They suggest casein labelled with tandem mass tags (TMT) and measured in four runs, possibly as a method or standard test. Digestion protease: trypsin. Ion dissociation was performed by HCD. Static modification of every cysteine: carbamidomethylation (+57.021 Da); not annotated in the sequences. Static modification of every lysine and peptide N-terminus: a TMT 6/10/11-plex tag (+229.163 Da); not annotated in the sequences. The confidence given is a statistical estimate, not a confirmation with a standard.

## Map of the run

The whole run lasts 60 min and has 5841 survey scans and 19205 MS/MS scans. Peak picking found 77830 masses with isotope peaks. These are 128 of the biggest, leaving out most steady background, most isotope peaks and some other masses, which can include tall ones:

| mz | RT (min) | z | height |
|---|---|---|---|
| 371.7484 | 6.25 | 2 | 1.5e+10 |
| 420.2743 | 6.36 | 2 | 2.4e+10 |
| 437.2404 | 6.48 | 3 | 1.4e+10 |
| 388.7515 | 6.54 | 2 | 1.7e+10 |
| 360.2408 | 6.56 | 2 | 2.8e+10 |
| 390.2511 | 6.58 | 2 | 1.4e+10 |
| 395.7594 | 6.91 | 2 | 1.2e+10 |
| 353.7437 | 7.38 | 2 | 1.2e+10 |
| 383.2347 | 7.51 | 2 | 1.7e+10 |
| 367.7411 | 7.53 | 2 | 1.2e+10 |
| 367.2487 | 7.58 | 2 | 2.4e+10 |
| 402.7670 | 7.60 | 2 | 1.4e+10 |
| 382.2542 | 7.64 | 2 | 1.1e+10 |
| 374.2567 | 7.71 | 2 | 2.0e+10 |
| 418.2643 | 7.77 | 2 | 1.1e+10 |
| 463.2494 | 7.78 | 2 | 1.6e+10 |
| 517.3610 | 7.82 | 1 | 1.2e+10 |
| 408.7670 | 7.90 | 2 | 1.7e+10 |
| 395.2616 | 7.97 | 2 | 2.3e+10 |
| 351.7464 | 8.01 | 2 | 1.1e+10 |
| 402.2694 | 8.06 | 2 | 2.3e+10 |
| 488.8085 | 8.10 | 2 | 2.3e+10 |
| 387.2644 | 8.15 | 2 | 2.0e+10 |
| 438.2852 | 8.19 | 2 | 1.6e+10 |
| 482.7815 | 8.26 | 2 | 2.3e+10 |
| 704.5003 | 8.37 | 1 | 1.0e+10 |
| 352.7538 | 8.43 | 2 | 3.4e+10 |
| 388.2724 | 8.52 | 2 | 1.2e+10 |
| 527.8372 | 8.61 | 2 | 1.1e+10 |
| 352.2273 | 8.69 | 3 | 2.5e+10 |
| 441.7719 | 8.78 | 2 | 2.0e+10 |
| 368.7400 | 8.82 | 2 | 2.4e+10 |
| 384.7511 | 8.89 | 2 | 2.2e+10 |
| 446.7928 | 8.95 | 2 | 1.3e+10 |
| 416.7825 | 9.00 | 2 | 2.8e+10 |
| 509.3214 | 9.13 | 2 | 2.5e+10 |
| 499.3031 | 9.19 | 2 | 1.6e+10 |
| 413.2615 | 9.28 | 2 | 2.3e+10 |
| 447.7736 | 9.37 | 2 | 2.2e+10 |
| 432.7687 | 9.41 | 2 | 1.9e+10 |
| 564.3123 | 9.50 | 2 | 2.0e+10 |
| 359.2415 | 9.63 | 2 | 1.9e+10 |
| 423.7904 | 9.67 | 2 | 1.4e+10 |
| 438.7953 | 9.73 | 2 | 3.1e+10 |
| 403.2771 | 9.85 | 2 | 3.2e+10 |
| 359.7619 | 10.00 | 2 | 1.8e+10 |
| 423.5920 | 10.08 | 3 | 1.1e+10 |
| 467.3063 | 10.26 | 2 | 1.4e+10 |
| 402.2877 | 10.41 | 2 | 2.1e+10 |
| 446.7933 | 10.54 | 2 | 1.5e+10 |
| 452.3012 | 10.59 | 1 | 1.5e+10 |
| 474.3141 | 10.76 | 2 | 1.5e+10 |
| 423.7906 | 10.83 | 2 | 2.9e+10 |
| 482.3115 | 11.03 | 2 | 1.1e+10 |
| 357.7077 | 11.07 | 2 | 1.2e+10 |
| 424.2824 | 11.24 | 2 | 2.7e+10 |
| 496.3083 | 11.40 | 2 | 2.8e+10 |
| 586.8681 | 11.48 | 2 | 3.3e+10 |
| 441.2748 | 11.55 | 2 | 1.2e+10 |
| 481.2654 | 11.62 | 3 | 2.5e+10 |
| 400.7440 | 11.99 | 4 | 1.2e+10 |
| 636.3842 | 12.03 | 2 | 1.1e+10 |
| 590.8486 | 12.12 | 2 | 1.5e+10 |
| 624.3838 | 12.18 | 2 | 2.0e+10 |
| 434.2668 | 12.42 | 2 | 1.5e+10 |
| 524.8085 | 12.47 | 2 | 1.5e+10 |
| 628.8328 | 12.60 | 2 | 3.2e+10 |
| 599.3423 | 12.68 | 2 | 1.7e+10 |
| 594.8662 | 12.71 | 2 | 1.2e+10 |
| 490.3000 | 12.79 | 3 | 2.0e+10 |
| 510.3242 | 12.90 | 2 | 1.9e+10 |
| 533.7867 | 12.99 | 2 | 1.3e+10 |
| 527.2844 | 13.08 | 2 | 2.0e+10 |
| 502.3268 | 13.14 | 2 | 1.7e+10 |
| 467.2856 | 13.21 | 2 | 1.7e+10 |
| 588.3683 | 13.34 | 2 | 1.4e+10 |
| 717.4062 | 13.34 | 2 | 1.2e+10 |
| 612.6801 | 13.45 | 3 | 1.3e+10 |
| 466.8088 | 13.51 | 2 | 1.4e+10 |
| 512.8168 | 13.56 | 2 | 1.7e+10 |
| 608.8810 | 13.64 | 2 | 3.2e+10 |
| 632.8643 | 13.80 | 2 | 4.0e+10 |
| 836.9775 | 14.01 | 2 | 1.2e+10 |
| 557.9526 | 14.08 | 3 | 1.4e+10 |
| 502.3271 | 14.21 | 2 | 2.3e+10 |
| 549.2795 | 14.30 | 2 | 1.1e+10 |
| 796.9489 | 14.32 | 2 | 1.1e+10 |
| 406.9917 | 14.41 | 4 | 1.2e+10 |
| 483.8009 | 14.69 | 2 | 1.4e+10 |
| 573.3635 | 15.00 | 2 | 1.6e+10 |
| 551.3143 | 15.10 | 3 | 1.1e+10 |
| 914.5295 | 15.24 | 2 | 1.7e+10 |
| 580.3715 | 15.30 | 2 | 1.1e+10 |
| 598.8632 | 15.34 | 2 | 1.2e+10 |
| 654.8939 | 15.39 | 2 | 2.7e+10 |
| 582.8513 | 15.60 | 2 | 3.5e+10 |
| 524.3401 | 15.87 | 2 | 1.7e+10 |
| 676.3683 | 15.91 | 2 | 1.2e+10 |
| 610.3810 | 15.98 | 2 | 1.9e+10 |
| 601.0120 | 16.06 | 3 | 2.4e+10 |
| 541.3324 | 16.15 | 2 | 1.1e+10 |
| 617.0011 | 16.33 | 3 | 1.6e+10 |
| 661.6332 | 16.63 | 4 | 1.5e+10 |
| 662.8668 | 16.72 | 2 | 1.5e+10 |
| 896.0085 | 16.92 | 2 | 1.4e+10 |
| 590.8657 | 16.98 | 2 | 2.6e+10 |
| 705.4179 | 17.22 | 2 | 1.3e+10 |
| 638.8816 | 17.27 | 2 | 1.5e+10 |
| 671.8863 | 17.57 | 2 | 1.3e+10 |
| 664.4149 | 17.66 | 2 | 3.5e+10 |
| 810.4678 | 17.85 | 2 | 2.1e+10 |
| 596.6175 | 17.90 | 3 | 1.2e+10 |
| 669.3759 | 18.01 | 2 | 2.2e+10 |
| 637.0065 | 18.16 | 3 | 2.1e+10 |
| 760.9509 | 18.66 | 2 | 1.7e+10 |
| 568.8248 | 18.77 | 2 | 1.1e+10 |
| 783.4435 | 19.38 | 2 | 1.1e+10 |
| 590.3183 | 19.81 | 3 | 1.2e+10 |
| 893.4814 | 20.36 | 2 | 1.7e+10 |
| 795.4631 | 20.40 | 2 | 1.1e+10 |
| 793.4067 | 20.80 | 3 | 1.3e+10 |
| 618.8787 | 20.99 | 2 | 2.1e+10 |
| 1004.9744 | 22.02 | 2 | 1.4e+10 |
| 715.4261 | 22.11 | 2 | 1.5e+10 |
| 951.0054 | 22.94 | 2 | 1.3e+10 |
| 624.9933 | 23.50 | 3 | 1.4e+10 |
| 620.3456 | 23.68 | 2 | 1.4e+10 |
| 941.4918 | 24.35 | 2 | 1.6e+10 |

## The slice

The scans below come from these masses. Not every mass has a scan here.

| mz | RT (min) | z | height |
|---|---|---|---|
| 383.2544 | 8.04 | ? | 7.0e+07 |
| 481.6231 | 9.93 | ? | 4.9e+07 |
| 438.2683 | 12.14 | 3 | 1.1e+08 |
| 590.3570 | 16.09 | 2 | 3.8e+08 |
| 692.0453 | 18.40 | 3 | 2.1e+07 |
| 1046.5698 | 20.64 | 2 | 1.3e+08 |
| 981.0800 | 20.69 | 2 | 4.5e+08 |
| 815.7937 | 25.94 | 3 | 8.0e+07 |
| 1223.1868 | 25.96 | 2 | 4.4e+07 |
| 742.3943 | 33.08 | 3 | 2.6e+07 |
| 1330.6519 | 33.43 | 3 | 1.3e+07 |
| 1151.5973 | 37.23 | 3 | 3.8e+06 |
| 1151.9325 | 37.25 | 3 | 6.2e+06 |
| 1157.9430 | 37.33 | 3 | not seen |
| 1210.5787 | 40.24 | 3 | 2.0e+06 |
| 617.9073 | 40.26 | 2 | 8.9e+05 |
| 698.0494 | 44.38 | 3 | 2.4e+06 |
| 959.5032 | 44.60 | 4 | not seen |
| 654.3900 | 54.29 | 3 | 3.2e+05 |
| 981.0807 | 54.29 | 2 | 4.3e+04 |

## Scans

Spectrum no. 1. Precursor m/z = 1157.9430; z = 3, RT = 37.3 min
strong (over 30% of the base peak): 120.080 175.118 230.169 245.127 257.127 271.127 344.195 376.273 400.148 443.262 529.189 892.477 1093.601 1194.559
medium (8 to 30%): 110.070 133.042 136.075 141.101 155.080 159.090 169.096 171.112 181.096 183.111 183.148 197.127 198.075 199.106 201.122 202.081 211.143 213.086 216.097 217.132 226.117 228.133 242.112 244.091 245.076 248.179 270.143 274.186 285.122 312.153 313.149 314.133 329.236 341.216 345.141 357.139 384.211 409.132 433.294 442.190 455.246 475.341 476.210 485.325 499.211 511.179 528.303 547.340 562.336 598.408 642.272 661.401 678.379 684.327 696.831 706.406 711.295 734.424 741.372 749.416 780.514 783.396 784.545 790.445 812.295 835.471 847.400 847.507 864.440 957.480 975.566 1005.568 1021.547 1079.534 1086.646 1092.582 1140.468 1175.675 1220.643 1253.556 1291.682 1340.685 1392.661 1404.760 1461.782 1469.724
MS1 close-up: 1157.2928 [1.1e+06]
What each peak is:
- Imm-F, 120.080
- int. GVA, 228.133
- intact tag, 230.169
- int. DPT, 314.133
- b1, 329.236
- int. IGVA, 341.216
- y1, 376.273
- y2, 433.294
- int. QDPT, 442.190
- b3, 547.340
- y3, 562.336
- y4, 661.401
- b4, 678.379
- b5, 749.416
- y6, 835.471
- b6, 864.440
- y8, 1005.568
- b8, 1079.534
- y10, 1175.675
- b9, 1194.559
- b11, 1392.661
Likeliest peptide: VFAMADSQDPTM(ox)IGVAVDTVGILGSSVEGK via the M+3 peak (confidence 0.90)

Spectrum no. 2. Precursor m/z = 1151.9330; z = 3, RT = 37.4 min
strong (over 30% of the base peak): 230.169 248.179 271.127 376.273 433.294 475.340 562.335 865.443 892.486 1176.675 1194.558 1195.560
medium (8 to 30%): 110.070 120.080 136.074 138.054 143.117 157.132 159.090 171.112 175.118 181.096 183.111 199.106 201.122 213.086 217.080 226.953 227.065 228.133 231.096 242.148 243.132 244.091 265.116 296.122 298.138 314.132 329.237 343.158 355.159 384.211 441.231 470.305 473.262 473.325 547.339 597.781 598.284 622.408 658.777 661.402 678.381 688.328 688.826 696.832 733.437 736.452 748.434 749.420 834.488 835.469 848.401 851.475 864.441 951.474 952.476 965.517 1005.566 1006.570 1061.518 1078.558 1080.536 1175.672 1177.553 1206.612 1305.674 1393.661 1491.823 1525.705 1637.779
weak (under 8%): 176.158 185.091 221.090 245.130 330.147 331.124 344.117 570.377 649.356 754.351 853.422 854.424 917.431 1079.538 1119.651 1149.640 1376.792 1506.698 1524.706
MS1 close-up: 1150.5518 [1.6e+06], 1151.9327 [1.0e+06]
What each peak is:
- Imm-F, 120.080
- int. GVA, 228.133
- intact tag, 230.169
- int. DPT-H2O, 296.122
- int. DPT, 314.132
- b1, 329.237
- int. PTM, 330.147
- int. DSQ, 331.124
- y1, 376.273
- y2, 433.294
- b3, 547.339
- y3, 562.335
- y4, 661.402
- b4, 678.381
- y5, 748.434
- b5, 749.420
- y6, 835.469
- b6, 864.441
- b6 iso1, 865.443
- y7, 892.486
- b7, 951.474
- b7 iso1, 952.476
- y8, 1005.566
- y8 iso1, 1006.570
- b8-H2O, 1061.518
- b8, 1079.538
- b8 iso1, 1080.536
- y10, 1175.672
- y10 iso1, 1176.675
- b9, 1194.558
- b9 iso1, 1195.560
Likeliest peptide: VFAMADSQDPTMIGVAVDTVGILGSSVEGK via the M+1 peak (confidence 0.99)

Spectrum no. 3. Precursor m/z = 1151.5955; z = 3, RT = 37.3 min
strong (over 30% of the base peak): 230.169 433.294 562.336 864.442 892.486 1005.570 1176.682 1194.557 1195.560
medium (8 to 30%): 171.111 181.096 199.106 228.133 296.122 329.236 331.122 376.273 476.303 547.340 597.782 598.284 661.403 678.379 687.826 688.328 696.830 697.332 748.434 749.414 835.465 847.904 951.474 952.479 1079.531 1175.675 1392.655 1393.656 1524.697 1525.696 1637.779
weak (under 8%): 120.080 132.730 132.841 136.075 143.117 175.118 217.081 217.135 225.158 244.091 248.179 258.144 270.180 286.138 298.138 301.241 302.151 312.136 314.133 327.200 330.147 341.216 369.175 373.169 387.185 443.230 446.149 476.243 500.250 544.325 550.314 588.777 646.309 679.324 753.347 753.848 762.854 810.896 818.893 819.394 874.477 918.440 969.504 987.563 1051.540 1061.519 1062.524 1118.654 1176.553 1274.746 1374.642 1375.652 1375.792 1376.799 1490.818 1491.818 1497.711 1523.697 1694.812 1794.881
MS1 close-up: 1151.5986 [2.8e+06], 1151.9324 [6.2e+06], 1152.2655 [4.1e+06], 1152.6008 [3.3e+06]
What each peak is:
- Imm-F, 120.080
- int. IG-CO, 143.117
- int. IG, 171.111
- int. PT-H2O, 181.096
- int. PT, 199.106
- int. DT, 217.081
- int. GVA, 228.133
- intact tag, 230.169
- int. QD, 244.091
- int. TVG, 258.144
- int. IGV, 270.180
- int. AVD, 286.138
- int. DPT-H2O, 296.122
- a1, 301.241
- int. MIG, 302.151
- int. PTM-H2O, 312.136
- int. DPT, 314.133
- int. GVAV, 327.200
- b1, 329.236
- int. PTM, 330.147
- int. DSQ, 331.122
- int. IGVA, 341.216
- int. DTVG, 373.169
- y1, 376.273
- int. AVDT, 387.185
- y2, 433.294
- int. PTMI, 443.230
- int. DSQD, 446.149
- b2, 476.303
- int. PTMIG, 500.250
- y3-H2O, 544.325
- b3, 547.340
- y3, 562.336
- y4, 661.403
- b4, 678.379
- y5, 748.434
- b5, 749.414
- y6, 835.465
- b6, 864.442
- y7-H2O, 874.477
- y7, 892.486
- b7, 951.474
- b7 iso1, 952.479
- y8-H2O, 987.563
- y8, 1005.570
- a8, 1051.540
- b8-H2O, 1061.519
- b8, 1079.531
- y9, 1118.654
- y10, 1175.675
- b9-H2O, 1176.553
- y10 iso1, 1176.682
- b9, 1194.557
- b9 iso1, 1195.560
- y11, 1274.746
- b11-H2O, 1374.642
- b11-H2O iso1, 1375.652
- y12, 1375.792
- y12 iso1, 1376.799
- b11, 1392.655
- b11 iso1, 1393.656
- y13, 1490.818
- y13 iso1, 1491.818
- b12, 1523.697
- b12 iso1, 1524.697
- b12 iso2, 1525.696
Likeliest peptide: VFAMADSQDPTMIGVAVDTVGILGSSVEGK (confidence 0.99)

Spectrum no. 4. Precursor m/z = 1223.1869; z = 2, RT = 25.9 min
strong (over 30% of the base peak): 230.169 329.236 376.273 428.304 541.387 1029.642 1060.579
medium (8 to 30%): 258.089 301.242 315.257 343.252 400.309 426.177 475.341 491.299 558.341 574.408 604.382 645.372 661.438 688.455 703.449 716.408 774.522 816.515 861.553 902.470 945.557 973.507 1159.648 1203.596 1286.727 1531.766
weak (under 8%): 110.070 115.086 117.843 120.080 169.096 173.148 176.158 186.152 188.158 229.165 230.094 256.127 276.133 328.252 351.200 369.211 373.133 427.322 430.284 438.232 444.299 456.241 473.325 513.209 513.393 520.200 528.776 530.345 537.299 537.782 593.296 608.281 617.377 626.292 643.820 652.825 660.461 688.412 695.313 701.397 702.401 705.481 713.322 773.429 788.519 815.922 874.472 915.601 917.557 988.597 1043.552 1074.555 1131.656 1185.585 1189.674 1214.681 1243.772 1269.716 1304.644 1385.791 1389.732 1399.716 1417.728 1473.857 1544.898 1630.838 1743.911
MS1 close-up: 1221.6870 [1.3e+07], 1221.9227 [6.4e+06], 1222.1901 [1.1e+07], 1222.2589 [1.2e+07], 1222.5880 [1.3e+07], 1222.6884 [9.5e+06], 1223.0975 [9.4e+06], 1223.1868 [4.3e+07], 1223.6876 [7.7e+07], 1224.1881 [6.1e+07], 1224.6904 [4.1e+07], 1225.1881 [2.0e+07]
What each peak is:
- Imm-F, 120.080
- int. PA, 169.096
- int. PC-CO, 230.094
- intact tag, 230.169
- int. PAS, 256.127
- int. PC, 258.089
- int. FQ, 276.133
- a1, 301.242
- b1, 329.236
- int. PASL, 369.211
- int. QED, 373.133
- y1, 376.273
- a2, 400.309
- int. PCPA, 426.177
- b2, 428.304
- int. PASLS, 456.241
- y2, 475.341
- int. PCPAS, 513.209
- a3, 513.393
- int. FQED, 520.200
- b3, 541.387
- y3, 574.408
- int. PCPASL, 626.292
- a4, 660.461
- y4, 661.438
- b4, 688.455
- y5, 774.522
- a5, 788.519
- b5, 816.515
- y6, 861.553
- a6, 917.557
- b6, 945.557
- y8, 1029.642
- b7-NH3, 1043.552
- b7, 1060.579
- a8, 1131.656
- b8, 1159.648
- y9, 1189.674
- p-NH3(2+), 1214.681
- y10, 1286.727
- y11, 1385.791
Likeliest peptide: VVIFQEDVPCPASLSVVK (confidence 0.99)

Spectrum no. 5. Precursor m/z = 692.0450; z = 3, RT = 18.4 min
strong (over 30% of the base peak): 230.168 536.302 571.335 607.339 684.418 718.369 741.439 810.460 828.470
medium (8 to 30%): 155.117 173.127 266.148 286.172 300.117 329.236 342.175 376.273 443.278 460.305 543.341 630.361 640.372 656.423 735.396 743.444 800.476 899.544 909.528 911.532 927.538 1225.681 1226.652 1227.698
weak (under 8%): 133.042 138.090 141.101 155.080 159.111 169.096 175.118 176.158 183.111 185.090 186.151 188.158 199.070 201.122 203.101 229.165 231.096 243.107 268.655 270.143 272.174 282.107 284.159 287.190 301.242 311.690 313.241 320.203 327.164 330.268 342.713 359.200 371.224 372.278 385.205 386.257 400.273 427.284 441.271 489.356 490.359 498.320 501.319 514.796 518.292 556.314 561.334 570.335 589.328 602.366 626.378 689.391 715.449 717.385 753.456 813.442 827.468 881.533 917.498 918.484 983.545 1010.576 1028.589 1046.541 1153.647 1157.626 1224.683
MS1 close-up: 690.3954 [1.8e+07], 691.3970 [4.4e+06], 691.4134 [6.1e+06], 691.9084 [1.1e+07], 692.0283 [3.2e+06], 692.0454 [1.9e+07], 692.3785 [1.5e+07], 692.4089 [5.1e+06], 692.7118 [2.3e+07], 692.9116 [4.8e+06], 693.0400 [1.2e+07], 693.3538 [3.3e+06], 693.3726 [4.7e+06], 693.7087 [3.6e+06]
What each peak is:
- Imm-C(cam), 133.042
- int. S(-h2o)L-CO, 155.117
- int. VT-CO, 173.127
- int. S(-h2o)L, 183.111
- int. ES(-h2o), 199.070
- int. VT, 201.122
- int. TE-CO, 203.101
- intact tag, 230.168
- int. TE, 231.096
- int. NQ, 243.107
- y2(2+), 268.655
- int. TES(-h2o)-H2O, 282.107
- int. TES(-h2o), 300.117
- a1, 301.242
- b1, 329.236
- y1, 376.273
- b2, 443.278
- y2-H2O, 518.292
- y2, 536.302
- a3, 543.341
- b3, 571.335
- y3-H2O, 589.328
- y3, 607.339
- a4, 656.423
- b4, 684.418
- y4-H2O, 717.385
- y4-NH3, 718.369
- y4, 735.396
- b5, 741.439
- a6, 800.476
- b6-H2O, 810.460
- b6, 828.470
- a7, 899.544
- b7-H2O, 909.528
- y6, 917.498
- b7, 927.538
- b8-H2O, 1010.576
- b8, 1028.589
- y7, 1046.541
- b9, 1157.626
- b10, 1226.652
Likeliest peptide: VNQIGSVTES(-h2o)LQACK (confidence 0.45) / VNQIGSVTES(-h2o)IQACK (confidence 0.45)
These differ only by I and L, which have the same mass.

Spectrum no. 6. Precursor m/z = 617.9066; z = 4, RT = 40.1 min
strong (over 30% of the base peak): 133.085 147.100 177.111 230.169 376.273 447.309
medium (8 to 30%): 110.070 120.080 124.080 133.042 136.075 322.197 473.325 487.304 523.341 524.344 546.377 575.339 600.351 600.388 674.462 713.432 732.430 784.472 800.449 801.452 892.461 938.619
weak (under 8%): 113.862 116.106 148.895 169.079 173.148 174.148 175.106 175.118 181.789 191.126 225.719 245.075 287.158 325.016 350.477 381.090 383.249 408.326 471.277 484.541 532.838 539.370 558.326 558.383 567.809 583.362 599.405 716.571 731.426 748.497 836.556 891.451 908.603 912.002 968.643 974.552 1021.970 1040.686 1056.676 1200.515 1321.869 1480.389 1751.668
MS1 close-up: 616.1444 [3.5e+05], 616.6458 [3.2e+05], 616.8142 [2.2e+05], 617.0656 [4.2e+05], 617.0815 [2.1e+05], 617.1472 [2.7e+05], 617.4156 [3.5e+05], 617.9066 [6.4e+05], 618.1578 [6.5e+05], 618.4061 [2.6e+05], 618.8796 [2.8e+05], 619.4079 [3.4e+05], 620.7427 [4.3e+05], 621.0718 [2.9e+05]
What each peak is: none
Likeliest peptide: no peptide assigned

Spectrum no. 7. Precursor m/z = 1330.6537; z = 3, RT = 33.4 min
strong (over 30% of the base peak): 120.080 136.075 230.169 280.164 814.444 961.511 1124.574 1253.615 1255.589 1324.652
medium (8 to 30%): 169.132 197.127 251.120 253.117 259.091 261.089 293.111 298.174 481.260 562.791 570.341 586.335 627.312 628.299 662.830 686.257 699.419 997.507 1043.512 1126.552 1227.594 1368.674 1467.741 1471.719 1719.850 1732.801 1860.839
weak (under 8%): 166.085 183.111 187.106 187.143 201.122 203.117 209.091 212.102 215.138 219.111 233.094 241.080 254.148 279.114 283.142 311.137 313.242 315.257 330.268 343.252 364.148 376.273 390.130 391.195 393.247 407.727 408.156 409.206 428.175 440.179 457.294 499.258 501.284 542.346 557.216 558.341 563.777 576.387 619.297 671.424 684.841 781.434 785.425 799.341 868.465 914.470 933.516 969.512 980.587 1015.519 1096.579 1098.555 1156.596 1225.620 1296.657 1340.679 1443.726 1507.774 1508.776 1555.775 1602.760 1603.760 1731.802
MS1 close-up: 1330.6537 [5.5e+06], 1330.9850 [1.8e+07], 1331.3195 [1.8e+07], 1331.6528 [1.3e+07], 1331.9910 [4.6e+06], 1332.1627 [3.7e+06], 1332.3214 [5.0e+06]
What each peak is:
- Imm-F, 120.080
- Imm-Y, 136.075
- y1, 166.085
- int. PV-CO, 169.132
- int. VT-H2O, 183.111
- int. VS, 187.106
- int. TI-CO, 187.143
- int. PV, 197.127
- int. VT, 201.122
- int. PN, 212.102
- int. TI, 215.138
- int. AF, 219.111
- intact tag, 230.169
- int. ME-CO, 233.094
- int. EE-H2O, 241.080
- int. FM-CO, 251.120
- y2, 253.117
- int. EE, 259.091
- int. ME, 261.089
- int. FM, 279.114
- int. PVT-H2O, 280.164
- int. FY-CO, 283.142
- int. YE, 293.111
- int. PVT, 298.174
- int. FY, 311.137
- a1, 315.257
- b1, 343.252
- int. YEA, 364.148
- int. MEE, 390.130
- int. FME, 408.156
- int. PNSE, 428.175
- int. FYE, 440.179
- b2, 457.294
- int. PNSEE, 557.216
- a3, 558.341
- int. PDK, 570.341
- b3, 586.335
- a4, 671.424
- int. PNSEEE, 686.257
- b4, 699.419
- int. PDKPN, 781.434
- b5, 814.444
- int. PDKPNS, 868.465
- a6, 933.516
- b6, 961.511
- a7, 1096.579
- b7, 1124.574
- a8, 1225.620
- b8, 1253.615
- a9, 1296.657
- b9, 1324.652
- a10, 1443.726
- b10, 1471.719
- y11, 1507.774
- y11 iso1, 1508.776
- b11, 1602.760
- b11 iso1, 1603.760
- y13, 1719.850
- b12, 1731.802
- b12 iso1, 1732.801
- b13, 1860.839
Likeliest peptide: LNEIDFYEAFMEEPVTIPDKPNSEEEIVSF (confidence 0.99)

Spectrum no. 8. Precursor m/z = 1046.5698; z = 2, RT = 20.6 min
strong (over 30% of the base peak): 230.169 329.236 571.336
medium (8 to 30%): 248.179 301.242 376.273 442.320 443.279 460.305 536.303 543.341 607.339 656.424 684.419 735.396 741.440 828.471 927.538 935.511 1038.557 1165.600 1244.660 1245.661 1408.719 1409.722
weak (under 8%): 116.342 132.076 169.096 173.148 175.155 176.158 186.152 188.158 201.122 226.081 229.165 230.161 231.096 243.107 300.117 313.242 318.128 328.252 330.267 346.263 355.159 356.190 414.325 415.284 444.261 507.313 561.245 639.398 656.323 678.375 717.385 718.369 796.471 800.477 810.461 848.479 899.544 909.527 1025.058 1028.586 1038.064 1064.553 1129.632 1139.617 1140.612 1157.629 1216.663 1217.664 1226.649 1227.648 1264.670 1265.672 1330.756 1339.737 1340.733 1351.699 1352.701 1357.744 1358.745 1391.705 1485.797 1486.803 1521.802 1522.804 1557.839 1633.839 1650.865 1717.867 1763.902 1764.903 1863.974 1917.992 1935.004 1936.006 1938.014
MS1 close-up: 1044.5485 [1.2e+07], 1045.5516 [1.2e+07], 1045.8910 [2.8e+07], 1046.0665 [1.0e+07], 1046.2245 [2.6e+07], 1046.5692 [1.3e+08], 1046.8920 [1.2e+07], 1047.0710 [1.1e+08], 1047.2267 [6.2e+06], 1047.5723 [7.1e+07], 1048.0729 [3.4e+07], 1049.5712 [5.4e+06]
What each peak is:
- int. VT, 201.122
- intact tag, 230.169
- int. TE, 231.096
- int. NQ, 243.107
- int. TES-H2O, 300.117
- a1, 301.242
- int. TES, 318.128
- b1, 329.236
- int. NQI, 356.190
- y1, 376.273
- a2, 415.284
- b2, 443.279
- y2, 536.303
- a3, 543.341
- b3, 571.336
- y3, 607.339
- a4, 656.424
- b4, 684.419
- y4-H2O, 717.385
- y4-NH3, 718.369
- y4, 735.396
- b5, 741.440
- a6, 800.477
- b6-H2O, 810.461
- b6, 828.471
- y5, 848.479
- a7, 899.544
- b7-H2O, 909.527
- b7, 927.538
- y6, 935.511
- b8, 1028.586
- p-NH3(2+), 1038.064
- p-NH3(2+) iso1, 1038.557
- y7, 1064.553
- a9, 1129.632
- b9-H2O, 1139.617
- b9-H2O iso1, 1140.612
- b9, 1157.629
- y8, 1165.600
- a10, 1216.663
- a10 iso1, 1217.664
- b10-H2O, 1226.649
- b10-H2O iso1, 1227.648
- b10, 1244.660
- b10 iso1, 1245.661
- y9, 1264.670
- y9 iso1, 1265.672
- b11-H2O, 1339.737
- y10, 1351.699
- y10 iso1, 1352.701
- b11, 1357.744
- b11 iso1, 1358.745
- y11-NH3, 1391.705
- y11, 1408.719
- y11 iso1, 1409.722
- b12, 1485.797
- y12, 1521.802
- y14, 1763.902
Likeliest peptide: VNQIGSVTESLQACK (confidence 0.50) / VNQIGSVTESIQACK (confidence 0.50)
These differ only by I and L, which have the same mass.

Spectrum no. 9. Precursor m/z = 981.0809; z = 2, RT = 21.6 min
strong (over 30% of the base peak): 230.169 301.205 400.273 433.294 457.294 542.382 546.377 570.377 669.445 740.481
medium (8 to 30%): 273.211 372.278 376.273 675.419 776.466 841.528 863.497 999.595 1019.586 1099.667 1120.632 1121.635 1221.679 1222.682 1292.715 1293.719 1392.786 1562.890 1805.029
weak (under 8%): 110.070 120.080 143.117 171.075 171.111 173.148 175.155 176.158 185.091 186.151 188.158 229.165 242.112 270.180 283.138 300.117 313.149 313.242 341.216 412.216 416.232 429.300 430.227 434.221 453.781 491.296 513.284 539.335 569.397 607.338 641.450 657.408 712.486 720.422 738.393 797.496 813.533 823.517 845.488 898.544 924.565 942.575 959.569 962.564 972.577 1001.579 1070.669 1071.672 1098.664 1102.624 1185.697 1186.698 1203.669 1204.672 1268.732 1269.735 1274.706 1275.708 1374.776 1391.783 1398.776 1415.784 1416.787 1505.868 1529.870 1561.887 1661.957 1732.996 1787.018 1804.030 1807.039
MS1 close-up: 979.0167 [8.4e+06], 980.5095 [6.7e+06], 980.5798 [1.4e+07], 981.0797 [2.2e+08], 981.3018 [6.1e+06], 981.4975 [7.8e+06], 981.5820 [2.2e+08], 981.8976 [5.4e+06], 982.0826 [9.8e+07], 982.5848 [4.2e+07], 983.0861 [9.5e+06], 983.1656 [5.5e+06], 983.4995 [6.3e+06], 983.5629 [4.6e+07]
What each peak is:
- int. GI-CO, 143.117
- int. GI, 171.111
- intact tag, 230.169
- int. VGI, 270.180
- a1, 273.211
- b1, 301.205
- int. GIVA, 341.216
- a2, 372.278
- y1, 376.273
- b2, 400.273
- a3, 429.300
- y2, 433.294
- b3, 457.294
- a4, 542.382
- y3, 546.377
- b4, 570.377
- a5, 641.450
- y4-H2O, 657.408
- b5, 669.445
- y4, 675.419
- a6, 712.486
- b6, 740.481
- y5, 776.466
- a7, 813.533
- b7-H2O, 823.517
- b7, 841.528
- y6-H2O, 845.488
- y6, 863.497
- b8-H2O, 924.565
- b8, 942.575
- y7, 962.564
- b9, 999.595
- y8-H2O, 1001.579
- y8, 1019.586
- a10, 1070.669
- a10 iso1, 1071.672
- b10, 1098.664
- b10 iso1, 1099.667
- y9-H2O, 1102.624
- y9, 1120.632
- y9 iso1, 1121.635
- b11, 1185.697
- b11 iso1, 1186.698
- y10-H2O, 1203.669
- y10, 1221.679
- y10 iso1, 1222.682
- b12-H2O, 1268.732
- b12-H2O iso1, 1269.735
- y11-H2O, 1274.706
- y11-H2O iso1, 1275.708
- y11, 1292.715
- y11 iso1, 1293.719
- y12, 1391.783
- b13, 1415.784
- y14, 1561.887
Likeliest peptide: AVGIVATTGVSTEIGK (confidence 0.99)

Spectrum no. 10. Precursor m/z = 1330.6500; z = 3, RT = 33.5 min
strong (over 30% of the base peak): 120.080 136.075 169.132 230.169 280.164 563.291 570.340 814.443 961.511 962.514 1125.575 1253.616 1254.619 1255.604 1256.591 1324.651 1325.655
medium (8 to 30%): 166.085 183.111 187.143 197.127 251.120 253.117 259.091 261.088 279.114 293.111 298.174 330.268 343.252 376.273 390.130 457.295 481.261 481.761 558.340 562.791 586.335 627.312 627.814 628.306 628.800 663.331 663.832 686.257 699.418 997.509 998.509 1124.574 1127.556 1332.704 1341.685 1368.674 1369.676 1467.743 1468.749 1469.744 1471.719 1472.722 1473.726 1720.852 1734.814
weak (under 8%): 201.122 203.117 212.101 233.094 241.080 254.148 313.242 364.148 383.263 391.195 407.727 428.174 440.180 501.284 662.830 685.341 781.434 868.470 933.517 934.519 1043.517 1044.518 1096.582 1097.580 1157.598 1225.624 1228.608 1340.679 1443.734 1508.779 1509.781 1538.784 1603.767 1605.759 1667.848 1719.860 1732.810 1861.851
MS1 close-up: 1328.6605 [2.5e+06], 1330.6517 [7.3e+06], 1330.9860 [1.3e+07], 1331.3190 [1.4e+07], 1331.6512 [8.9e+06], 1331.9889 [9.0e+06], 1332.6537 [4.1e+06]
Same precursor as scan 7 and at about the same time. Shared peaks include scan 7's b6, b7, b8, b9, b10, y1, y2 and y13.
What each peak is:
- Imm-F, 120.080
- Imm-Y, 136.075
- y1, 166.085
- intact tag, 230.169
- y2, 253.117
- int. PVT-H2O, 280.164
- int. PVT, 298.174
- b1, 343.252
- int. YEA, 364.148
- int. MEE, 390.130
- int. PNSE, 428.174
- int. FYE, 440.180
- b2, 457.295
- a3, 558.340
- int. PDK, 570.340
- b3, 586.335
- int. PNSEEE, 686.257
- b4, 699.418
- int. PDKPN, 781.434
- b5, 814.443
- int. PDKPNS, 868.470
- a6, 933.517
- a6 iso1, 934.519
- b6, 961.511
- b6 iso1, 962.514
- a7, 1096.582
- a7 iso1, 1097.580
- b7, 1124.574
- b7 iso1, 1125.575
- a8, 1225.624
- b8, 1253.616
- b9, 1324.651
- b9 iso1, 1325.655
- a10, 1443.734
- b10, 1471.719
- b10 iso1, 1472.722
- b10 iso2, 1473.726
- y12-NH3, 1605.759
- y13, 1719.860
Likeliest peptide: LNEIDFYEAFMEEPVTIPDKPNSEEEIVSF (confidence 0.90)

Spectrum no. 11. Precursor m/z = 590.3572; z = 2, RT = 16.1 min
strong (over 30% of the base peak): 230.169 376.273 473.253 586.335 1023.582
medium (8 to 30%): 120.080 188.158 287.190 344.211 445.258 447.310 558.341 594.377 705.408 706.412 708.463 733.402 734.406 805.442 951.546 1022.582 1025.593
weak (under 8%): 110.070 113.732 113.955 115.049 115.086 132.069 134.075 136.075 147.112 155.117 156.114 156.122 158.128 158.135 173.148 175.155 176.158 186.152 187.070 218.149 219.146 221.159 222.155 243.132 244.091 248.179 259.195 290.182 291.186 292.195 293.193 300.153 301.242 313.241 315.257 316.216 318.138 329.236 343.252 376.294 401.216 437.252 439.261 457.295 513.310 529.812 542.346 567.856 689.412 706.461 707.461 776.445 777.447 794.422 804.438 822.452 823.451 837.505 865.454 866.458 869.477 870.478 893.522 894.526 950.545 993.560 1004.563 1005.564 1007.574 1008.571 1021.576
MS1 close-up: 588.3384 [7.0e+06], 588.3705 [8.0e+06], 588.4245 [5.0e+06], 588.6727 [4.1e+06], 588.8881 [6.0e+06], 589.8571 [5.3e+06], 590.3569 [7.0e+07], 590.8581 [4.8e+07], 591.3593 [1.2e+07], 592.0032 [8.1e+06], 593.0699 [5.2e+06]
What each peak is:
- Imm-F, 120.080
- intact tag, 230.169
- a1, 259.195
- b1, 287.190
- int. GEL, 300.153
- a2, 316.216
- b2, 344.211
- y1, 376.273
- a3, 445.258
- y2, 447.310
- b3, 473.253
- a4, 558.341
- b4, 586.335
- y3, 594.377
- a5, 705.408
- y4, 707.461
- b5, 733.402
- a6, 776.445
- b6, 804.438
- y6, 893.522
Likeliest peptide: GGELFAK (confidence 0.99)

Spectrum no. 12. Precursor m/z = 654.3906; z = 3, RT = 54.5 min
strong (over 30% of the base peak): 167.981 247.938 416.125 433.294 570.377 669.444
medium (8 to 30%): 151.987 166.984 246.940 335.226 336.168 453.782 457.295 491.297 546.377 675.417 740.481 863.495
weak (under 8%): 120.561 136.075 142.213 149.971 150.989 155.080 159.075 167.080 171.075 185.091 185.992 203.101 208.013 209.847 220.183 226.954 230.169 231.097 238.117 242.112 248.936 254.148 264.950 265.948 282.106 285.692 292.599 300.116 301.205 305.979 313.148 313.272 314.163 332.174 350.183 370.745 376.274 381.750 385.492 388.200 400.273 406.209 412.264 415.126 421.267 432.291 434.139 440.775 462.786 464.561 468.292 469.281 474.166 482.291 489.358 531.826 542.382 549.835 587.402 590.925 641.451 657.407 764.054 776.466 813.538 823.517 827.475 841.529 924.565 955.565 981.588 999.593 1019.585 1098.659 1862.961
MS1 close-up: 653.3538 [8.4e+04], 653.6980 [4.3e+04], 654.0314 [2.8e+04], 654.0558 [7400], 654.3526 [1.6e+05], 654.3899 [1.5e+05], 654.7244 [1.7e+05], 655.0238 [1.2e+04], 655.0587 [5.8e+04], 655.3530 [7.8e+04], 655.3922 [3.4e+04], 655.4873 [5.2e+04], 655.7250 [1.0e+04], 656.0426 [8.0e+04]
The same neutral mass as scan 9, in a different charge state, but 33 min later. The peaks in common include scan 9's b10, y1, y2, y3, y4, y5, y6 and y8.
What each peak is:
- intact tag, 230.169
- b1, 301.205
- y1, 376.274
- b2, 400.273
- y2, 433.294
- b3, 457.295
- a4, 542.382
- y3, 546.377
- b4, 570.377
- a5, 641.451
- y4-H2O, 657.407
- b5, 669.444
- y4, 675.417
- b6, 740.481
- y5, 776.466
- a7, 813.538
- b7-H2O, 823.517
- b7, 841.529
- y6, 863.495
- b8-H2O, 924.565
- b9-H2O, 981.588
- b9, 999.593
- y8, 1019.585
- b10, 1098.659
Likeliest peptide: AVGIVATTGVSTEIGK (confidence 0.99)

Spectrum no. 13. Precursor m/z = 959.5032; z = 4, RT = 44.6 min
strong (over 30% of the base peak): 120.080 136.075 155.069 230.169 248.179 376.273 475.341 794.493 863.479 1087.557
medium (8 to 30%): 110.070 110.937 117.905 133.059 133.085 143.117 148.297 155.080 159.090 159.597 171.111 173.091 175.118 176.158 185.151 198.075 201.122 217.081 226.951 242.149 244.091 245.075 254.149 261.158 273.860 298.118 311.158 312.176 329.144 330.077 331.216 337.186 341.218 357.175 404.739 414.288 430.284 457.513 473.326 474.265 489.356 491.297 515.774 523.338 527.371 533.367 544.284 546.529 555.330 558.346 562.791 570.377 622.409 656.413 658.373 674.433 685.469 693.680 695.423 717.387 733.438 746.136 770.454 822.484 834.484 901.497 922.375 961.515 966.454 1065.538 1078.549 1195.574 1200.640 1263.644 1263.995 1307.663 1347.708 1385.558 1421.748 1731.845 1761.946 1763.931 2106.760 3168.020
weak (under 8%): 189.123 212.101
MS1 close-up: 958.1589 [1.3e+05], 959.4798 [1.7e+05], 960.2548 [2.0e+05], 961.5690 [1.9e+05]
What each peak is:
- Imm-H, 110.070
- Imm-F, 120.080
- y1, 175.118
- intact tag, 230.169
- y2, 312.176
- int. VDGG, 329.144
- int. LEN, 357.175
- b2, 414.288
- b3, 527.371
- b4, 656.413
- b5, 770.454
- y7, 863.479
- b6, 901.497
- y9, 1065.538
- b8, 1087.557
- b9, 1200.640
- y11, 1307.663
- b10, 1347.708
- y16-NH3, 1731.845
Likeliest peptide: ALLENMEGLFLAVDEIVDGGVILESDPQQVVHR (confidence 0.90)

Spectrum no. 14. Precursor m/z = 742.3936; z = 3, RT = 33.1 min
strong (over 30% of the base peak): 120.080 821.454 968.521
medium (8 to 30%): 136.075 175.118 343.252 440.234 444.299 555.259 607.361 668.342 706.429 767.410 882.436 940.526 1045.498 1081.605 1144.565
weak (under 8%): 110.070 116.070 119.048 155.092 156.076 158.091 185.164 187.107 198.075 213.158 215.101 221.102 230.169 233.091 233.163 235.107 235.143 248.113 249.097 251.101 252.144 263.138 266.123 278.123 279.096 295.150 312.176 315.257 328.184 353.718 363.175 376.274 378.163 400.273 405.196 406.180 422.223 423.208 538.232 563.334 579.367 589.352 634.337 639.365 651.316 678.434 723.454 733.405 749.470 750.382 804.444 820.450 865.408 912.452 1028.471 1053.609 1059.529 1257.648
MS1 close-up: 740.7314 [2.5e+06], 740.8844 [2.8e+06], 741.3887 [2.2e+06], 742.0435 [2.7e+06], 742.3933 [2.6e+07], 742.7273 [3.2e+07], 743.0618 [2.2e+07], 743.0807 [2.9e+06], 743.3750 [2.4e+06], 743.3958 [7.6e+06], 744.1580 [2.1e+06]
What each peak is:
- Imm-H, 110.070
- Imm-F, 120.080
- Imm-Y, 136.075
- y1-NH3, 158.091
- y1, 175.118
- int. LV-CO, 185.164
- int. VD-CO, 187.107
- int. LV, 213.158
- int. VD, 215.101
- intact tag, 230.169
- int. YV-CO, 235.143
- int. YD-CO, 251.101
- int. YV, 263.138
- int. QH, 266.123
- int. YD, 279.096
- y2-NH3, 295.150
- y2, 312.176
- a1, 315.257
- int. DVL, 328.184
- b1, 343.252
- int. YVD, 378.163
- y3-H2O, 422.223
- y3-NH3, 423.208
- y3, 440.234
- b2, 444.299
- y4-NH3, 538.232
- y4, 555.259
- a3, 579.367
- b3-H2O, 589.352
- b3, 607.361
- y5-NH3, 651.316
- y5, 668.342
- a4, 678.434
- b4, 706.429
- y6-NH3, 750.382
- y6, 767.410
- b5, 821.454
- y7-NH3, 865.408
- y7, 882.436
- a6, 940.526
- b6, 968.521
- y8-NH3, 1028.471
- y8, 1045.498
- a7, 1053.609
- b7, 1081.605
- y9, 1144.565
- y10, 1257.648
Likeliest peptide: ITYVDFLVYDVLDQHR (confidence 0.99)

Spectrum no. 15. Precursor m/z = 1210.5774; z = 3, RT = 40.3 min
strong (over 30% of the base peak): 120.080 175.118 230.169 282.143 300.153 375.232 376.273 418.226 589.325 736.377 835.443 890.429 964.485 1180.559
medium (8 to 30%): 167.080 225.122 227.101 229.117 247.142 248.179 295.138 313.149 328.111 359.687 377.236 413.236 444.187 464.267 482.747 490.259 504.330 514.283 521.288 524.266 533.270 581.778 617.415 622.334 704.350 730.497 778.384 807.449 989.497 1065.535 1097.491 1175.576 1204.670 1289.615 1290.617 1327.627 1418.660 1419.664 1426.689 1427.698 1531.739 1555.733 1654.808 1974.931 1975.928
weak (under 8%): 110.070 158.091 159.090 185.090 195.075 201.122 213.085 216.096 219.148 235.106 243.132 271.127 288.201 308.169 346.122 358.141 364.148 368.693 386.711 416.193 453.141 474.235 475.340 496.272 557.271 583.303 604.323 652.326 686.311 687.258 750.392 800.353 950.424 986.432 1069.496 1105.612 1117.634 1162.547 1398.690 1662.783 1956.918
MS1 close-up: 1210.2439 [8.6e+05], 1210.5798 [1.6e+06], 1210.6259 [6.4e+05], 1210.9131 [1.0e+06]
What each peak is:
- Imm-F, 120.080
- y1-NH3, 158.091
- Imm-W, 159.090
- int. PS-H2O, 167.080
- y1, 175.118
- int. PS, 185.090
- int. SL, 201.122
- int. TN, 216.096
- int. FV-CO, 219.148
- int. LE-H2O, 225.122
- int. VE, 229.117
- intact tag, 230.169
- int. LE, 243.132
- int. FV, 247.142
- y2, 288.201
- int. PSQ-H2O, 295.138
- int. PSQ, 313.149
- int. ETD-H2O, 328.111
- int. ETD, 346.122
- int. TDF, 364.148
- y3, 375.232
- b1, 377.236
- int. PSQM, 444.187
- b2, 464.267
- y4, 490.259
- b3, 521.288
- int. PSQML, 557.271
- y5, 589.325
- b4-H2O, 604.323
- b4, 622.334
- int. PSQMLE, 686.311
- y6, 704.350
- b5, 736.377
- a6, 807.449
- b6, 835.443
- y7, 890.429
- b7, 964.485
- y8, 989.497
- b8, 1065.535
- b9-H2O, 1162.547
- y9, 1175.576
- b9, 1180.559
- y10, 1289.615
- y10 iso1, 1290.617
- b10, 1327.627
- a11, 1398.690
- y11, 1418.660
- y11 iso1, 1419.664
- b11, 1426.689
- b11 iso1, 1427.698
- y12, 1531.739
- b12, 1555.733
- b13, 1654.808
- y13, 1662.783
- y16-H2O, 1956.918
- y16, 1974.931
- y16 iso1, 1975.928
Likeliest peptide: FSGTNVETDFVEVPSQMLENWVWDVDSLR via the M+1 peak (confidence 0.99)

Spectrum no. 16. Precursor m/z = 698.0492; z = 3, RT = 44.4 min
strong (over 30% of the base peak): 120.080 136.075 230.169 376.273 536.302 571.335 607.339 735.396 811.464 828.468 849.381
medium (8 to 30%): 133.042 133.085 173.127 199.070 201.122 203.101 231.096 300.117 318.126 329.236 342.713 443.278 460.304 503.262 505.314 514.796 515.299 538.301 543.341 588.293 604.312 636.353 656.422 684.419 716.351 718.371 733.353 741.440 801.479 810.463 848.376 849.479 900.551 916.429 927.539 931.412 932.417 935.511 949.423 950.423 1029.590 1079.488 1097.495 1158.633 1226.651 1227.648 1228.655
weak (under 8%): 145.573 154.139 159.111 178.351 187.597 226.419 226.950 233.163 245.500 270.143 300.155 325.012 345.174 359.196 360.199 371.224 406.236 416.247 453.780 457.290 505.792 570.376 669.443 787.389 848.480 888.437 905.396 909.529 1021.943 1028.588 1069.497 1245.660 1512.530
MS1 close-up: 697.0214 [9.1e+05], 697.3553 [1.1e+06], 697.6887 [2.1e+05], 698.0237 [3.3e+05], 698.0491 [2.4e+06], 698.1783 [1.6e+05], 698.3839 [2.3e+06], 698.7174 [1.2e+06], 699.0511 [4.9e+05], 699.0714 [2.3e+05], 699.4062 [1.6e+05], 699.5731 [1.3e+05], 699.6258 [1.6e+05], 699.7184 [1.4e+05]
What each peak is:
- Imm-C(cam), 133.042
- intact tag, 230.169
- int. TES-H2O, 300.117
- int. TES, 318.126
- b1, 329.236
- int. GSVT, 345.174
- y1, 376.273
- b2, 443.278
- y2, 536.302
- a3, 543.341
- b3, 571.335
- y3, 607.339
- a4, 656.422
- b4, 684.419
- y4-NH3, 718.371
- y4, 735.396
- b5, 741.440
- b6-H2O, 810.463
- b6, 828.468
- y5, 848.480
- b7-H2O, 909.529
- b7, 927.539
- y6, 935.511
- b8, 1028.588
- b10-H2O, 1226.651
- b10-H2O iso1, 1227.648
Likeliest peptide: VNQIGSVTESLQACK (confidence 0.50) / VNQIGSVTESIQACK (confidence 0.50)
These differ only by I and L, which have the same mass.

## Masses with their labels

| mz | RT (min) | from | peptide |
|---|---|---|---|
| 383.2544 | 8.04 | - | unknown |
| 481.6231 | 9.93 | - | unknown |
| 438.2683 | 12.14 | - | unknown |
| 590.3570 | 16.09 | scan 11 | GGELFAK |
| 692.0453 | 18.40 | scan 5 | VNQIGSVTES(-h2o)LQACK (I or L uncertain) |
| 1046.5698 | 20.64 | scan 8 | VNQIGSVTESLQACK (I or L uncertain) |
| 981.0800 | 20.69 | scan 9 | AVGIVATTGVSTEIGK |
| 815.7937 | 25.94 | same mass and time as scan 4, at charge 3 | VVIFQEDVPCPASLSVVK |
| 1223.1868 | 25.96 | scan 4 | VVIFQEDVPCPASLSVVK |
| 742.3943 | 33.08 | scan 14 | ITYVDFLVYDVLDQHR |
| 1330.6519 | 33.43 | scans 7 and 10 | LNEIDFYEAFMEEPVTIPDKPNSEEEIVSF |
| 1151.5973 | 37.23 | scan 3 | VFAMADSQDPTMIGVAVDTVGILGSSVEGK |
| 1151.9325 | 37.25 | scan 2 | VFAMADSQDPTMIGVAVDTVGILGSSVEGK via the M+1 peak |
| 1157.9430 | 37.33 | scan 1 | VFAMADSQDPTM(ox)IGVAVDTVGILGSSVEGK via the M+3 peak |
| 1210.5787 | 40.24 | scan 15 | FSGTNVETDFVEVPSQMLENWVWDVDSLR via the M+1 peak |
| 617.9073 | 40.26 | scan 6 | unknown |
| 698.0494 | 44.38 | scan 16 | VNQIGSVTESLQACK (I or L uncertain) |
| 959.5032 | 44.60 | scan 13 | ALLENMEGLFLAVDEIVDGGVILESDPQQVVHR |
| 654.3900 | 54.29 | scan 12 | AVGIVATTGVSTEIGK |
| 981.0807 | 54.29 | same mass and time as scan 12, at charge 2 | AVGIVATTGVSTEIGK |